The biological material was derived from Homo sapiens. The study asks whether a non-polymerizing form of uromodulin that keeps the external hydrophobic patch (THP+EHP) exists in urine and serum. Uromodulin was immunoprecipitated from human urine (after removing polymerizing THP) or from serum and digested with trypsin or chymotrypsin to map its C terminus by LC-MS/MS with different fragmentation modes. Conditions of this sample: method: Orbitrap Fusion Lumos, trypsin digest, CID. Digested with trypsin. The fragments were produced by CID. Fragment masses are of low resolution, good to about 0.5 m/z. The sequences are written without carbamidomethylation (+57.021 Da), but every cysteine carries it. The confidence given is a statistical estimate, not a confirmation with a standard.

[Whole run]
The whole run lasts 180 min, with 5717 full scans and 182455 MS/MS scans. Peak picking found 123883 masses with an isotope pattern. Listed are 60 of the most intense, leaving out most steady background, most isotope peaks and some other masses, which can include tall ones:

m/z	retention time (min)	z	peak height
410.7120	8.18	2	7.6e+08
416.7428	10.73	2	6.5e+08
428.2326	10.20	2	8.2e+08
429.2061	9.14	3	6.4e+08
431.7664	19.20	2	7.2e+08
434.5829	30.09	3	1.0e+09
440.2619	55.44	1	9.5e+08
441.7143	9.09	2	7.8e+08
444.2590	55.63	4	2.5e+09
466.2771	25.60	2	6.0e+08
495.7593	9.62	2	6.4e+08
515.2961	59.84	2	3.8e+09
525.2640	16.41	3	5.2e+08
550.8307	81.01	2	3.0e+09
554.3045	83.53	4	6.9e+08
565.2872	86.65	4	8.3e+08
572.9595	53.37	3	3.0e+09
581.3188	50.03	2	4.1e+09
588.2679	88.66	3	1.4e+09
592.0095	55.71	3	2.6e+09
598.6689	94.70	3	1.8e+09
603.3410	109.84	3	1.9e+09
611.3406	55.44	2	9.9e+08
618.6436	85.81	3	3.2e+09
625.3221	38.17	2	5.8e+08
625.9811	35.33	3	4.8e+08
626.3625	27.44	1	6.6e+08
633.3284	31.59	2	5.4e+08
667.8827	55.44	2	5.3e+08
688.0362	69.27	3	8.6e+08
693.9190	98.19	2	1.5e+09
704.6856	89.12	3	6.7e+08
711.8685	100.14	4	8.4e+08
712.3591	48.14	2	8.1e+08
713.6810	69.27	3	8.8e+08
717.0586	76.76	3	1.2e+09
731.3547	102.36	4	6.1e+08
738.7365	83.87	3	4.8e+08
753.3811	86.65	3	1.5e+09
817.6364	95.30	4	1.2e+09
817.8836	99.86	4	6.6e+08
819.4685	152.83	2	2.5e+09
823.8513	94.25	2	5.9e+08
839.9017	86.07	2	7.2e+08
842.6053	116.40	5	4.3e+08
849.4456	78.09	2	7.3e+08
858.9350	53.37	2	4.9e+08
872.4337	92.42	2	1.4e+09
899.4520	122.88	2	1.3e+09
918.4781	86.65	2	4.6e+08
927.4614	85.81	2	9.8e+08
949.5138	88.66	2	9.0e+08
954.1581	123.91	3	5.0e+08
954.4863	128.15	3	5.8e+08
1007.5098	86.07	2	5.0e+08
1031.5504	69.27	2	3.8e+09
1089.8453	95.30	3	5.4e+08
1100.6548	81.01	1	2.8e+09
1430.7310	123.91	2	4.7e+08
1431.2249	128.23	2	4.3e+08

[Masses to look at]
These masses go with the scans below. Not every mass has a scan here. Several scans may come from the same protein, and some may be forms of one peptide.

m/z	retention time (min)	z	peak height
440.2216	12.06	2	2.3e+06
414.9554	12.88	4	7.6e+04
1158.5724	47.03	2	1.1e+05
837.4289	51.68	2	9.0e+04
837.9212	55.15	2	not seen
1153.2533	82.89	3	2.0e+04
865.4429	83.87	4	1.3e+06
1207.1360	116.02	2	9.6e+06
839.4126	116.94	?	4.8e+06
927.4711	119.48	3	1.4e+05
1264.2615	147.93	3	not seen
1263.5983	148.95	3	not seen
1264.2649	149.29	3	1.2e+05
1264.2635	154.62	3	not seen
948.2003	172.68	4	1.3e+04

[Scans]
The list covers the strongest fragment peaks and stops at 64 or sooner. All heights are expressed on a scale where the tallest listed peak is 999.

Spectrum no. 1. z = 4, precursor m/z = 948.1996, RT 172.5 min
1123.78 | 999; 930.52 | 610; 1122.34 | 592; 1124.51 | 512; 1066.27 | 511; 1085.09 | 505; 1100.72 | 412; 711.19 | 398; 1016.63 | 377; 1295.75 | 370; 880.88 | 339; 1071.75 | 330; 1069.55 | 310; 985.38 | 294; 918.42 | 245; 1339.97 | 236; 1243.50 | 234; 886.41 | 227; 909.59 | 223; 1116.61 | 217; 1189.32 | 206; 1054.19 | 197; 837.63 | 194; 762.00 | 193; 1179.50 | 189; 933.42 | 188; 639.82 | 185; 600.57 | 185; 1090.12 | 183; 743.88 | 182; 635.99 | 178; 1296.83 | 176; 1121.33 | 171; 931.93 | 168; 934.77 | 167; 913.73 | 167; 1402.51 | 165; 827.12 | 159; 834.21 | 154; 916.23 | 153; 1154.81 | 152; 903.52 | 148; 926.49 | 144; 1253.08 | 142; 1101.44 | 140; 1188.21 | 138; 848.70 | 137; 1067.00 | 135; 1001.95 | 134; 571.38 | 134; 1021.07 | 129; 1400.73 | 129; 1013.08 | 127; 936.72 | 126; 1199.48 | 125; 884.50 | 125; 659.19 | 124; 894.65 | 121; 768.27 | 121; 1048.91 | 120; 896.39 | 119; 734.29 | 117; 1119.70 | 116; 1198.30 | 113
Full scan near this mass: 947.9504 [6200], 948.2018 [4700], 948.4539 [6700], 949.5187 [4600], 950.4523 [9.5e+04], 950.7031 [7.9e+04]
Proposed sequence: TPEVTCVVVDVSQEDPEVQFNWYVDGVEVHNAK via the M+1 peak - very likely, 85%; else anything else - long shot, 15%
Fragment assignments: y18+++ 711.19, b8+ 886.41, y15++ 903.52, b9+ 985.38, y18++ 1066.27, b10+ 1100.72, y19++ 1123.78, y30+++ 1154.81, y20++ 1188.21, b11+ 1199.48, y22++ 1295.75

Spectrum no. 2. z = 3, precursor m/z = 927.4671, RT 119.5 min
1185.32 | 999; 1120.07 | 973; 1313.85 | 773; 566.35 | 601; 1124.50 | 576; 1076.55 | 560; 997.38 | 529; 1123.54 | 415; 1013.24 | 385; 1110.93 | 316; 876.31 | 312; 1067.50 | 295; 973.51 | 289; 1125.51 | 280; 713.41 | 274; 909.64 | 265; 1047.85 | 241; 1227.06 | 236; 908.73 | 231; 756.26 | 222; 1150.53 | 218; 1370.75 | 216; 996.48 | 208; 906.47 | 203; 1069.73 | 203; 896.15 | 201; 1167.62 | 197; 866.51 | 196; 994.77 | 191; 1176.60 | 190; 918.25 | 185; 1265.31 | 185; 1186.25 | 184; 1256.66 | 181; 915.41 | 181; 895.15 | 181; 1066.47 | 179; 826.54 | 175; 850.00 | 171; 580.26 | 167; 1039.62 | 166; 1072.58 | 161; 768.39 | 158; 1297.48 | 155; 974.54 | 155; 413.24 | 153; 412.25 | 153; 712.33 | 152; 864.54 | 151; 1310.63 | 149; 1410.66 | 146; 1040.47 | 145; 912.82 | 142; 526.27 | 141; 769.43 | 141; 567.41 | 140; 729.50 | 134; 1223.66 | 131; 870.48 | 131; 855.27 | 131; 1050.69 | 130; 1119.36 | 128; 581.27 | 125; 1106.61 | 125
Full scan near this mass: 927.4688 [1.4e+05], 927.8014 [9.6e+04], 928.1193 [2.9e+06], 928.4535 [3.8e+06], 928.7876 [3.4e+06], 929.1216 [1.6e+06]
Proposed sequence: GPPCPSCPAPEFLGGPSVFLFPPKPK - near certain, 99%
Fragment assignments: b4+ 412.25, y5+ 566.35, y5+ M+1 567.41, y6+ 713.41, b7+ 756.26, y7+ 826.54, y24+++ 876.31, y25+++ 908.73, y8+ 973.51, y8+ M+1 974.54, y19++ 1013.24, y9+ 1072.58, b11+ 1150.53, y22++ 1185.32, y11+ 1256.66, y23++ 1265.31, b12+ 1297.48, y12+ or y24++ 1313.85, y13+ 1370.75, b13+ 1410.66

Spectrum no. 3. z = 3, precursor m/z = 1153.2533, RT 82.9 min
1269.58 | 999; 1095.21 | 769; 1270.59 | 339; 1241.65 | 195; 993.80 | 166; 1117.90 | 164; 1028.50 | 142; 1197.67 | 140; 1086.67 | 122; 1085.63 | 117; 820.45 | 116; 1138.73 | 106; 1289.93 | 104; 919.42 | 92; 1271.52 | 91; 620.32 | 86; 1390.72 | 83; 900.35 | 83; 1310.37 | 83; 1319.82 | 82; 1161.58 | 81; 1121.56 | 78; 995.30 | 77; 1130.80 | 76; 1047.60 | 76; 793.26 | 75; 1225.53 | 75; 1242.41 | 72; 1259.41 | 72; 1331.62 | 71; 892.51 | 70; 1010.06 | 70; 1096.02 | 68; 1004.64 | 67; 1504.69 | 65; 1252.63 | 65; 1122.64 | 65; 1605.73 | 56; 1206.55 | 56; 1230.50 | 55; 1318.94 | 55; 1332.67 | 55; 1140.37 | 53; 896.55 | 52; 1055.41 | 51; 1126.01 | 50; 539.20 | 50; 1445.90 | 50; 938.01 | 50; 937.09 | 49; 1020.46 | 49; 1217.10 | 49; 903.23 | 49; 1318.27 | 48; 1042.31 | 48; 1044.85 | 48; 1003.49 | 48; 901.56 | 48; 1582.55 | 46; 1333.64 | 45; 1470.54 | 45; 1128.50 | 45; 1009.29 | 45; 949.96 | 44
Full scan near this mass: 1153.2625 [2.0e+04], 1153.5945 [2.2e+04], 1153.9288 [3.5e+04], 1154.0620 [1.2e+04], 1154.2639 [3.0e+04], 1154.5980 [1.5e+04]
Proposed sequence: GQPREPQVYTLPPSQEEMTKNQVSLTCLVK - very likely, 90%
Fragment assignments: y5+ 620.32, b7+ 793.26, y7+ 820.45, b8+ 892.51, y8+ 919.42, y9+ 1047.60, b9+ 1055.41, y19++ 1095.21, y10+ 1161.58, a11+ 1241.65, b11-NH3+ 1252.63, b11+ 1269.58, b11+ M+1 1270.59, b23++ 1319.82, y12+ 1390.72

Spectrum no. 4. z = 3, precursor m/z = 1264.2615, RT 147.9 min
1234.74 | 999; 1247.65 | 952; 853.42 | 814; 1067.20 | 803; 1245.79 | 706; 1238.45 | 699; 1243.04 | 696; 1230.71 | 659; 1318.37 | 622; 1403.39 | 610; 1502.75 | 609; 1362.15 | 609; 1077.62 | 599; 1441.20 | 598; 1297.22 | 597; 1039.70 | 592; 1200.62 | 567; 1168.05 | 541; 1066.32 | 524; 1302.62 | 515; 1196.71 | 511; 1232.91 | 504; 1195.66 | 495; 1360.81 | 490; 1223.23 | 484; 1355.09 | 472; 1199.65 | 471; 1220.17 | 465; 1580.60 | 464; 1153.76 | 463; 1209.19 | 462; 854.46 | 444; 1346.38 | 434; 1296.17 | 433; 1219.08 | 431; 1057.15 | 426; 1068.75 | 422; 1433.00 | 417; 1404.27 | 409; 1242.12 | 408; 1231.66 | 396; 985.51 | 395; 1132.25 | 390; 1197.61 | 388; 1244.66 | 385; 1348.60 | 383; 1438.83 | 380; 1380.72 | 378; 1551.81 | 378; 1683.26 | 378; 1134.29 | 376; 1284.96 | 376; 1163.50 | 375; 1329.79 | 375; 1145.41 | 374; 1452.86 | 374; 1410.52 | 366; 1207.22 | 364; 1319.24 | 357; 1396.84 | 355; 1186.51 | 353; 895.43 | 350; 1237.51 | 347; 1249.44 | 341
Proposed sequence: TPEVTCVVVDVSQEDPEVQFN[+0.9840]WYVDGVEVHNAK via the M+1 peak - toss-up, 50%; else TPEVTCVVVDVSQ[+0.9840]EDPEVQFNWYVDGVEVHNAK via the M+1 peak - long shot, 10%; else TPEVTCVVVDVSQEDPEVQFN[+0.9840]WYVDGVEVHN[+0.9840]AK - long shot, 5%; else TPEVTCVVVDVSQEDPEVQ[+0.9840]FNWYVDGVEVHN[+0.9840]AK - long shot, 5%; else anything else - long shot, 30%
Fragment assignments for the leading candidate: y8+ 853.42, y8+ M+1 854.46, b9+ 985.51, b11+ 1199.65, y11+ 1230.71, y11+ M+1 1231.66, y22++ 1296.17, b23++ 1362.15, y24++ 1403.39, y25++ 1452.86, y27++ 1551.81

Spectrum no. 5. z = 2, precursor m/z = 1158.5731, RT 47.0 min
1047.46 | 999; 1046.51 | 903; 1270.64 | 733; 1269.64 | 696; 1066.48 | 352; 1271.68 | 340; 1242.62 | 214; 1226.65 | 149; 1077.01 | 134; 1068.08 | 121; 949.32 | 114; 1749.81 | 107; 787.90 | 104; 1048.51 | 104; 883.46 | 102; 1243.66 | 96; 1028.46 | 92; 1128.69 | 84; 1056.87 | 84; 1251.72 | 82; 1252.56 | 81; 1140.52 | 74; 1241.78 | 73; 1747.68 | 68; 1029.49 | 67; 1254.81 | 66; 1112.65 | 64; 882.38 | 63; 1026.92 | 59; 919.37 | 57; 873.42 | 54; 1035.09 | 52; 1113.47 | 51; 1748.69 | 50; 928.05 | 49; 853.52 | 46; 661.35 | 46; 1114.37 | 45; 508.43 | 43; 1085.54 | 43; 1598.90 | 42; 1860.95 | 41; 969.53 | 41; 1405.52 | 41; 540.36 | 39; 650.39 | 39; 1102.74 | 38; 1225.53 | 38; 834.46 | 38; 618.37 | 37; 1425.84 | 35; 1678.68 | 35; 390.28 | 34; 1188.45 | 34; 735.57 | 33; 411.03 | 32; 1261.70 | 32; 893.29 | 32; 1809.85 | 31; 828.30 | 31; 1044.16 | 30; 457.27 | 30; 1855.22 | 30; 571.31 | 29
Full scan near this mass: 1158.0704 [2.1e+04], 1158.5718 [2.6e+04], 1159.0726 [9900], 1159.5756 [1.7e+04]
Proposed sequence: GQPREPQ[+0.9840]VYTLPPSQEEMTK - toss-up, 60%; else GQ[+0.9840]PREPQVYTLPPSQEEMTK - long shot, 15%; else GQPREPQVYTLPPSQEEMTK via the M+1 peak - long shot, 10%
Fragment assignments for the leading candidate: y4+ 508.43, a5+ 540.36, y7-H2O+ 834.46, b8+ 893.29, y8+ 949.32, a9+ or y9-H2O+ 1028.46, y9+ 1046.51, y18++ 1066.48, b10-NH3+ 1140.52, y11-H2O+ or a11+ 1242.62, b11+ 1270.64, b11+ M+1 1271.68, y16-NH3+ 1860.95

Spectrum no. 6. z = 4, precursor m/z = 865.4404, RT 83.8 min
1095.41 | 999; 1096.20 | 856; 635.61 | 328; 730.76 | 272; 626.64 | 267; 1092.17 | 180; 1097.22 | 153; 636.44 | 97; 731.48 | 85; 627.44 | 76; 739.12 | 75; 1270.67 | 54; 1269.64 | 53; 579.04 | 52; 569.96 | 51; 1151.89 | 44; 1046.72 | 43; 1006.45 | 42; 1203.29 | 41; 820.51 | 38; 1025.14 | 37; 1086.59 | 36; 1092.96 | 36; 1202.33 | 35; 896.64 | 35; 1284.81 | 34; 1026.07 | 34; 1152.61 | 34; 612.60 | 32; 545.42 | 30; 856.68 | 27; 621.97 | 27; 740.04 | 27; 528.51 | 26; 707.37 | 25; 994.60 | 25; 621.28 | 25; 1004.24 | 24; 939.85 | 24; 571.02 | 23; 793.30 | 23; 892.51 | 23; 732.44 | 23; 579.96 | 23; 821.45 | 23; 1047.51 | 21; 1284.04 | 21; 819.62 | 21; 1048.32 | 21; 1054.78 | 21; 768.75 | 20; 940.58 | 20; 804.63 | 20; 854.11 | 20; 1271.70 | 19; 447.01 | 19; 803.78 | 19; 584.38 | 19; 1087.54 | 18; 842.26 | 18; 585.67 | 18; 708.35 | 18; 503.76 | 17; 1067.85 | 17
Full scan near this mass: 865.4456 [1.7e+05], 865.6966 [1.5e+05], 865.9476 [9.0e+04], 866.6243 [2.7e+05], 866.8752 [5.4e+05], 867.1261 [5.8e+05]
Proposed sequence: GQPREPQVYTLPPSQEEMTKN[+0.9840]QVSLTCLVK - long shot, 35%; else GQPREPQVYTLPPSQ[+0.9840]EEMTKNQVSLTCLVK - long shot, 25%; else GQPREPQVYTLPPSQEEMTKNQ[+0.9840]VSLTCLVK - long shot, 15%; else GQPREPQVYTLPPSQEEMTKNQVSLTCLVK via the M+1 peak - long shot, 5%; else anything else - long shot, 20%
Fragment assignments for the leading candidate: b11-H2O++ 626.64, b11++ 635.61, y19+++ 730.76, b7+ 793.30, y7+ 820.51, y7+ M+1 821.45, b8+ 892.51, y28+++ 1092.17, y19++ 1095.41, b11+ 1269.64, b22++ 1270.67

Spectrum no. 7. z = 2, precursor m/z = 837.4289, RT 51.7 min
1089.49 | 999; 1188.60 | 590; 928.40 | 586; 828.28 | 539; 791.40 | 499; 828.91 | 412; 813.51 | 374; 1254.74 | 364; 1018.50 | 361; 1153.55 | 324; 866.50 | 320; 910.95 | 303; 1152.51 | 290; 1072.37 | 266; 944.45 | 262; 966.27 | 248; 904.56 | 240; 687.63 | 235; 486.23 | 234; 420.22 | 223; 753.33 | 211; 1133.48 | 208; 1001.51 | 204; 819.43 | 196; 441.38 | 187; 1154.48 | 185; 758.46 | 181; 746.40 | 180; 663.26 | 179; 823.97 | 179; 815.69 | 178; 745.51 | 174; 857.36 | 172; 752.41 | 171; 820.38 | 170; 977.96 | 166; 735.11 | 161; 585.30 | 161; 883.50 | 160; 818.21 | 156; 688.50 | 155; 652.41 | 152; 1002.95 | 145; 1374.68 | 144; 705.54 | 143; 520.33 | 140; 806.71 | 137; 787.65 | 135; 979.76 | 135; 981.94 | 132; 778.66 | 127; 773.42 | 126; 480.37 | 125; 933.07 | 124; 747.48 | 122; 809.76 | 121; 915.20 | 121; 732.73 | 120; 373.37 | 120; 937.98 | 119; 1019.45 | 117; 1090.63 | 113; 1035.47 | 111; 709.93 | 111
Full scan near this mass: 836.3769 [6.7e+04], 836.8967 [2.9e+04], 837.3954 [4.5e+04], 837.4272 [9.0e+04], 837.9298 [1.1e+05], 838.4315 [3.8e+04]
Proposed sequence: GLEWVANIKQDGSEK - near certain, 99%
Fragment assignments: y4+ 420.22, b4+ 486.23, b5+ 585.30, y6+ 663.26, b7-H2O+ or y13++ 752.41, b7-NH3+ 753.33, y7-H2O+ 773.42, y7+ 791.40, p-H2O++ 828.28, b8+ 883.50, y8+ 904.56, y9-NH3+ 1001.51, y9+ 1018.50, y9+ M+1 1019.45, y10+ 1089.49, y10+ M+1 1090.63, y11+ 1188.60, b11+ 1254.74, y12+ 1374.68

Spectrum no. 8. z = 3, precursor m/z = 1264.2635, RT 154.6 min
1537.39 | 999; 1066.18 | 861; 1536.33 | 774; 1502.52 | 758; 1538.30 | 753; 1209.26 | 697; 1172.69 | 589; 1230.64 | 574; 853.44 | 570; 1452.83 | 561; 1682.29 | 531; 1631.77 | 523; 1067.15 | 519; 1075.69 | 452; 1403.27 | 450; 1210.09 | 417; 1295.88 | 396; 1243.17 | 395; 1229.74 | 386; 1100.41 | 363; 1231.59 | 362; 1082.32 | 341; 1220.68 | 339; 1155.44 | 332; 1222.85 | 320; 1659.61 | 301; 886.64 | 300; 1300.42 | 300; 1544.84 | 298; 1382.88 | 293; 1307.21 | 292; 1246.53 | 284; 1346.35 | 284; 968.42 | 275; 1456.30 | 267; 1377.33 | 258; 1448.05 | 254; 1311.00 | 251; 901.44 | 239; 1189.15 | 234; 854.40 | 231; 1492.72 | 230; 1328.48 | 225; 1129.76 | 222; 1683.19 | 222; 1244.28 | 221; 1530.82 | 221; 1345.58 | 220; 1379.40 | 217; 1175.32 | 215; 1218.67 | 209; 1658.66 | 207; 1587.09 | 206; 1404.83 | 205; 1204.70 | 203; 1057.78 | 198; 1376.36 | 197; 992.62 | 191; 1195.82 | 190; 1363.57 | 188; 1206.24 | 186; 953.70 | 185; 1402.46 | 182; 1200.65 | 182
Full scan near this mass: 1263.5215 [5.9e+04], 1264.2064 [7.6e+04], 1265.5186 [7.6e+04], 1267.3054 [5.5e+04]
Proposed sequence: TPEVTCVVVDVSQEDPEVQ[+0.9840]FNWYVDGVEVHNAK via the M+1 peak - toss-up, 50%; else TPEVTCVVVDVSQ[+0.9840]EDPEVQFNWYVDGVEVHNAK via the M+1 peak - toss-up, 40%
Fragment assignments for the leading candidate: y8+ 853.44, y8+ M+1 854.40, y16++ 953.70, y9+ 968.42, b18++ 992.62, b10+ 1100.41, y11+ 1230.64, y11+ M+1 1231.59, y22++ 1295.88, y23++ 1345.58, y24++ 1403.27, y25++ 1452.83, y26++ 1502.52, y13+ 1530.82, y28++ 1631.77, b15+ 1658.66, y29++ 1682.29

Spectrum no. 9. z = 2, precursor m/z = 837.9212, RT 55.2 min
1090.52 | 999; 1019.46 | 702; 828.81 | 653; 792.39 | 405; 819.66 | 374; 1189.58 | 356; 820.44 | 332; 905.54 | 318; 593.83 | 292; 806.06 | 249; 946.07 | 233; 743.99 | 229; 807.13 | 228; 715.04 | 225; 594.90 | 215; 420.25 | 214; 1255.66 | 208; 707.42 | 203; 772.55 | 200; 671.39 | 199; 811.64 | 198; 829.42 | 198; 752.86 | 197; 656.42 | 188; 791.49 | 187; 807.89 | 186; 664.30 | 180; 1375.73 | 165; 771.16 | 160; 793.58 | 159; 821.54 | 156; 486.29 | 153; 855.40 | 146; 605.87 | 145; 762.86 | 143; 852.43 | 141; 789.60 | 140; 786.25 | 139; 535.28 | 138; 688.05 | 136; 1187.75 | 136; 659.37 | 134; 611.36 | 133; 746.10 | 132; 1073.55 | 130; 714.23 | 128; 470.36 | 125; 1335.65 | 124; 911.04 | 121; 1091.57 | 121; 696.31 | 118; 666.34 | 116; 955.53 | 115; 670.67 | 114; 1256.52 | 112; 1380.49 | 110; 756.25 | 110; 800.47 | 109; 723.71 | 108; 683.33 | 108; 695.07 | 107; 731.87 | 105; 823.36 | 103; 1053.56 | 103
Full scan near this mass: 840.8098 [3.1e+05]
Proposed sequence: GLEWVANIKQ[+0.9840]DGSEK - near certain, 98%
Fragment assignments: y4+ 420.25, b4+ 486.29, y5+ 535.28, b6+ 656.42, y6+ 664.30, y13++ 752.86, y7+ 792.39, y7+ M+1 793.58, p-H2O++ 828.81, y8+ 905.54, y9+ 1019.46, y10-NH3+ 1073.55, y10+ 1090.52, y10+ M+1 1091.57, y11+ 1189.58, b11+ 1255.66, b11+ M+1 1256.52, y12+ 1375.73

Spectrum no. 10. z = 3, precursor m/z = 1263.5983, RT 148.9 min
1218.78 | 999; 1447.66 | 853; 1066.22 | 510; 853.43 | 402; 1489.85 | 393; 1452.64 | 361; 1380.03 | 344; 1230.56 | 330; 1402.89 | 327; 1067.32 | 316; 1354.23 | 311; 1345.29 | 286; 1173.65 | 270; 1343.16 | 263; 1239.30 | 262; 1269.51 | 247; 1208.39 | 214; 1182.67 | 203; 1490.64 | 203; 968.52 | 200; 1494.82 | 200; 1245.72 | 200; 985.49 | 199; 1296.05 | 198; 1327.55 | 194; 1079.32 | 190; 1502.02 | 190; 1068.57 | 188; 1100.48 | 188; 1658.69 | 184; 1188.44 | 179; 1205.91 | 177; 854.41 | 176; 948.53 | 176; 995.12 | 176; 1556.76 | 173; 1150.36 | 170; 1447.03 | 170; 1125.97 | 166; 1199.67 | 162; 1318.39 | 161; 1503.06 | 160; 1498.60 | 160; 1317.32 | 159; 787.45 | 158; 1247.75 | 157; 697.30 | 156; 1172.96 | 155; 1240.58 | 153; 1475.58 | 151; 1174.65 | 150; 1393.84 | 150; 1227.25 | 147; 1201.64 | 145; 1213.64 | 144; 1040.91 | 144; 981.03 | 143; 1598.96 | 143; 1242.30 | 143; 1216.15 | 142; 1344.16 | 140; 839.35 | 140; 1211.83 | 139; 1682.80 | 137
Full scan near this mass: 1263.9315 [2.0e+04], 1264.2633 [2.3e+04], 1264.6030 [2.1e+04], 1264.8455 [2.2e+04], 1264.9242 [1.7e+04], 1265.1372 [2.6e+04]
Proposed sequence: TPEVTCVVVDVSQEDPEVQFNWYVDGVEVHNAK - very likely, 90%
Fragment assignments: y6+ 697.30, b7+ 787.45, y14++ 839.35, y8+ 853.43, y8+ M+1 854.41, y9+ 968.52, b9+ 985.49, y18++ 1066.22, b10+ 1100.48, b11+ 1199.67, y11+ 1230.56, y22++ 1296.05, y23++ 1345.29, y24++ 1402.89, y25++ 1452.64, y26++ 1502.02, b15+ 1658.69

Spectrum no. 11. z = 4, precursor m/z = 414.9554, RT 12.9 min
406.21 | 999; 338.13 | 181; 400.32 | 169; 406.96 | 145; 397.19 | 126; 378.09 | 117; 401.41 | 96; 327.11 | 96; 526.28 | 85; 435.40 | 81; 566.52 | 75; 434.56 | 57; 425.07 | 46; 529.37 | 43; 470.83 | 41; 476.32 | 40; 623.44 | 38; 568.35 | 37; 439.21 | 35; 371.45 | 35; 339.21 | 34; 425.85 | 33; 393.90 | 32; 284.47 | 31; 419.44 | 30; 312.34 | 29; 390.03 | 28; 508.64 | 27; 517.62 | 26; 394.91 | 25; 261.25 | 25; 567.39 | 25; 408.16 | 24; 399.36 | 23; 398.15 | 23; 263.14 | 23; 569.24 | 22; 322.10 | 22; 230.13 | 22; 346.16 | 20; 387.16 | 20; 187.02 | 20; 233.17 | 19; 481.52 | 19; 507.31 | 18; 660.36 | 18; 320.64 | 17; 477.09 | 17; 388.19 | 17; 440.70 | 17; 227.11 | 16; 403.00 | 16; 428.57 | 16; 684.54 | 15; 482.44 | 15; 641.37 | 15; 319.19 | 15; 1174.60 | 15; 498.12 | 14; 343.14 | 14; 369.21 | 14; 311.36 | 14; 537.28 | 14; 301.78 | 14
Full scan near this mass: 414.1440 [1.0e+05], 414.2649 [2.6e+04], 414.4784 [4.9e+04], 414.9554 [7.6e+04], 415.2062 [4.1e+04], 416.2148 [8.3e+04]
Proposed sequence: TKPREEQFN[+0.9840]STYR - very likely, 90%; else TKPREEQ[+0.9840]FNSTYR - long shot, 10%
Fragment assignments for the leading candidate: b2+ 230.13, b3+ 327.11, y2+ 338.13, b6++ 371.45, b9+++ 378.09, b10+++ 406.96, b7++ 435.40, y3+ 439.21, b8++ 508.64, y4+ 526.28, b9++ 566.52

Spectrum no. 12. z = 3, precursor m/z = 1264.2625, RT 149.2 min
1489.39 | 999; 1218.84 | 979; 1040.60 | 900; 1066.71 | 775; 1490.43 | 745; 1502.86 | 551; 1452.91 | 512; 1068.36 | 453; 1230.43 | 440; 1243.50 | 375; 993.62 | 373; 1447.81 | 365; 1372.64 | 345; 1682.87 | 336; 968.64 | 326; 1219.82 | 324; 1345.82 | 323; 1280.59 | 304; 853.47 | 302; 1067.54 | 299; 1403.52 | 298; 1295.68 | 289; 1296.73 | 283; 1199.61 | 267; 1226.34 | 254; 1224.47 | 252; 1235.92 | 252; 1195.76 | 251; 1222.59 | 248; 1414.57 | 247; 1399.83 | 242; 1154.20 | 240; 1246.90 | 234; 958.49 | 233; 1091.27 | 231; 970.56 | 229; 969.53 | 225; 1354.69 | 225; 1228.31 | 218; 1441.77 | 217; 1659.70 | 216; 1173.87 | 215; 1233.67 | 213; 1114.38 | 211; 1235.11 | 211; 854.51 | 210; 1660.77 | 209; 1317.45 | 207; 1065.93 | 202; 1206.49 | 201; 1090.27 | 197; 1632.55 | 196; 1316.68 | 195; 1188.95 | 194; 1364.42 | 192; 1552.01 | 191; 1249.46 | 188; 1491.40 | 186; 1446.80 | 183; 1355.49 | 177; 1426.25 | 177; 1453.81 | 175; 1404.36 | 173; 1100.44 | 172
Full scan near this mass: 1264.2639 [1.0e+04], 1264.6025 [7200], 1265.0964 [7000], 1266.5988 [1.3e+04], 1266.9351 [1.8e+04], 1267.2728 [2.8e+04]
Proposed sequence: TPEVTCVVVDVSQ[+0.9840]EDPEVQ[+0.9840]FNWYVDGVEVHNAK - long shot, 20%; else TPEVTCVVVDVSQ[+0.9840]EDPEVQFN[+0.9840]WYVDGVEVHNAK - long shot, 15%; else TPEVTCVVVDVSQEDPEVQ[+0.9840]FN[+0.9840]WYVDGVEVHNAK - long shot, 15%; else TPEVTCVVVDVSQEDPEVQ[+0.9840]FNWYVDGVEVHN[+0.9840]AK - long shot, 10%; else anything else - toss-up, 40%
Fragment assignments for the leading candidate: y8+ 853.47, y8+ M+1 854.51, y9+ 968.64, y9+ M+1 969.53, y18++ 1066.71, y10+ 1067.54, b11+ 1199.61, b26-H2O++ 1489.39, y26++ 1502.86, y28++ 1632.55, b15+ 1659.70, y29++ 1682.87

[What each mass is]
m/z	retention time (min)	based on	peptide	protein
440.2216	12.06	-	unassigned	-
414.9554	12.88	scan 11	TKPREEQFN[+0.9840]STYR (site uncertain)	IGHG4
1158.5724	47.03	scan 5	GQPREPQ[+0.9840]VYTLPPSQEEMTK (modification uncertain)	IGHG4
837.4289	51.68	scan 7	GLEWVANIKQDGSEK	IGHV3-7
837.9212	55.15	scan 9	GLEWVANIKQ[+0.9840]DGSEK	IGHV3-7
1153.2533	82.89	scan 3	GQPREPQVYTLPPSQEEMTKNQVSLTCLVK	IGHG4
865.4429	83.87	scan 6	GQPREPQVYTLPPSQEEMTKN[+0.9840]QVSLTCLVK (modification uncertain)	IGHG4
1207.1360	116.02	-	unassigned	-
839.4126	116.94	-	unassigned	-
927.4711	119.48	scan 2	GPPCPSCPAPEFLGGPSVFLFPPKPK	IGHG4
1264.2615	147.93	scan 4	TPEVTCVVVDVSQEDPEVQFN[+0.9840]WYVDGVEVHNAK via the M+1 peak (uncertain)	IGHG4, if the peptide is right
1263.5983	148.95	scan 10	TPEVTCVVVDVSQEDPEVQFNWYVDGVEVHNAK	IGHG4
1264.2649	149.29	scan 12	TPEVTCVVVDVSQ[+0.9840]EDPEVQ[+0.9840]FNWYVDGVEVHNAK (only a guess)	IGHG4, if the peptide is right
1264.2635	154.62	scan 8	TPEVTCVVVDVSQEDPEVQ[+0.9840]FNWYVDGVEVHNAK via the M+1 peak (uncertain)	IGHG4
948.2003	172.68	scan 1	TPEVTCVVVDVSQEDPEVQFNWYVDGVEVHNAK via the M+1 peak	IGHG4

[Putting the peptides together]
- Scans 1, 2, 3, 5, 6, 8, 10 and 11: 5 peptides of Immunoglobulin heavy constant gamma 4 (IGHG4, P01861). These scans cover residues 103-128, 136-181 and 221-250 of its 396 residues. Scans 4 and 12 may belong here too.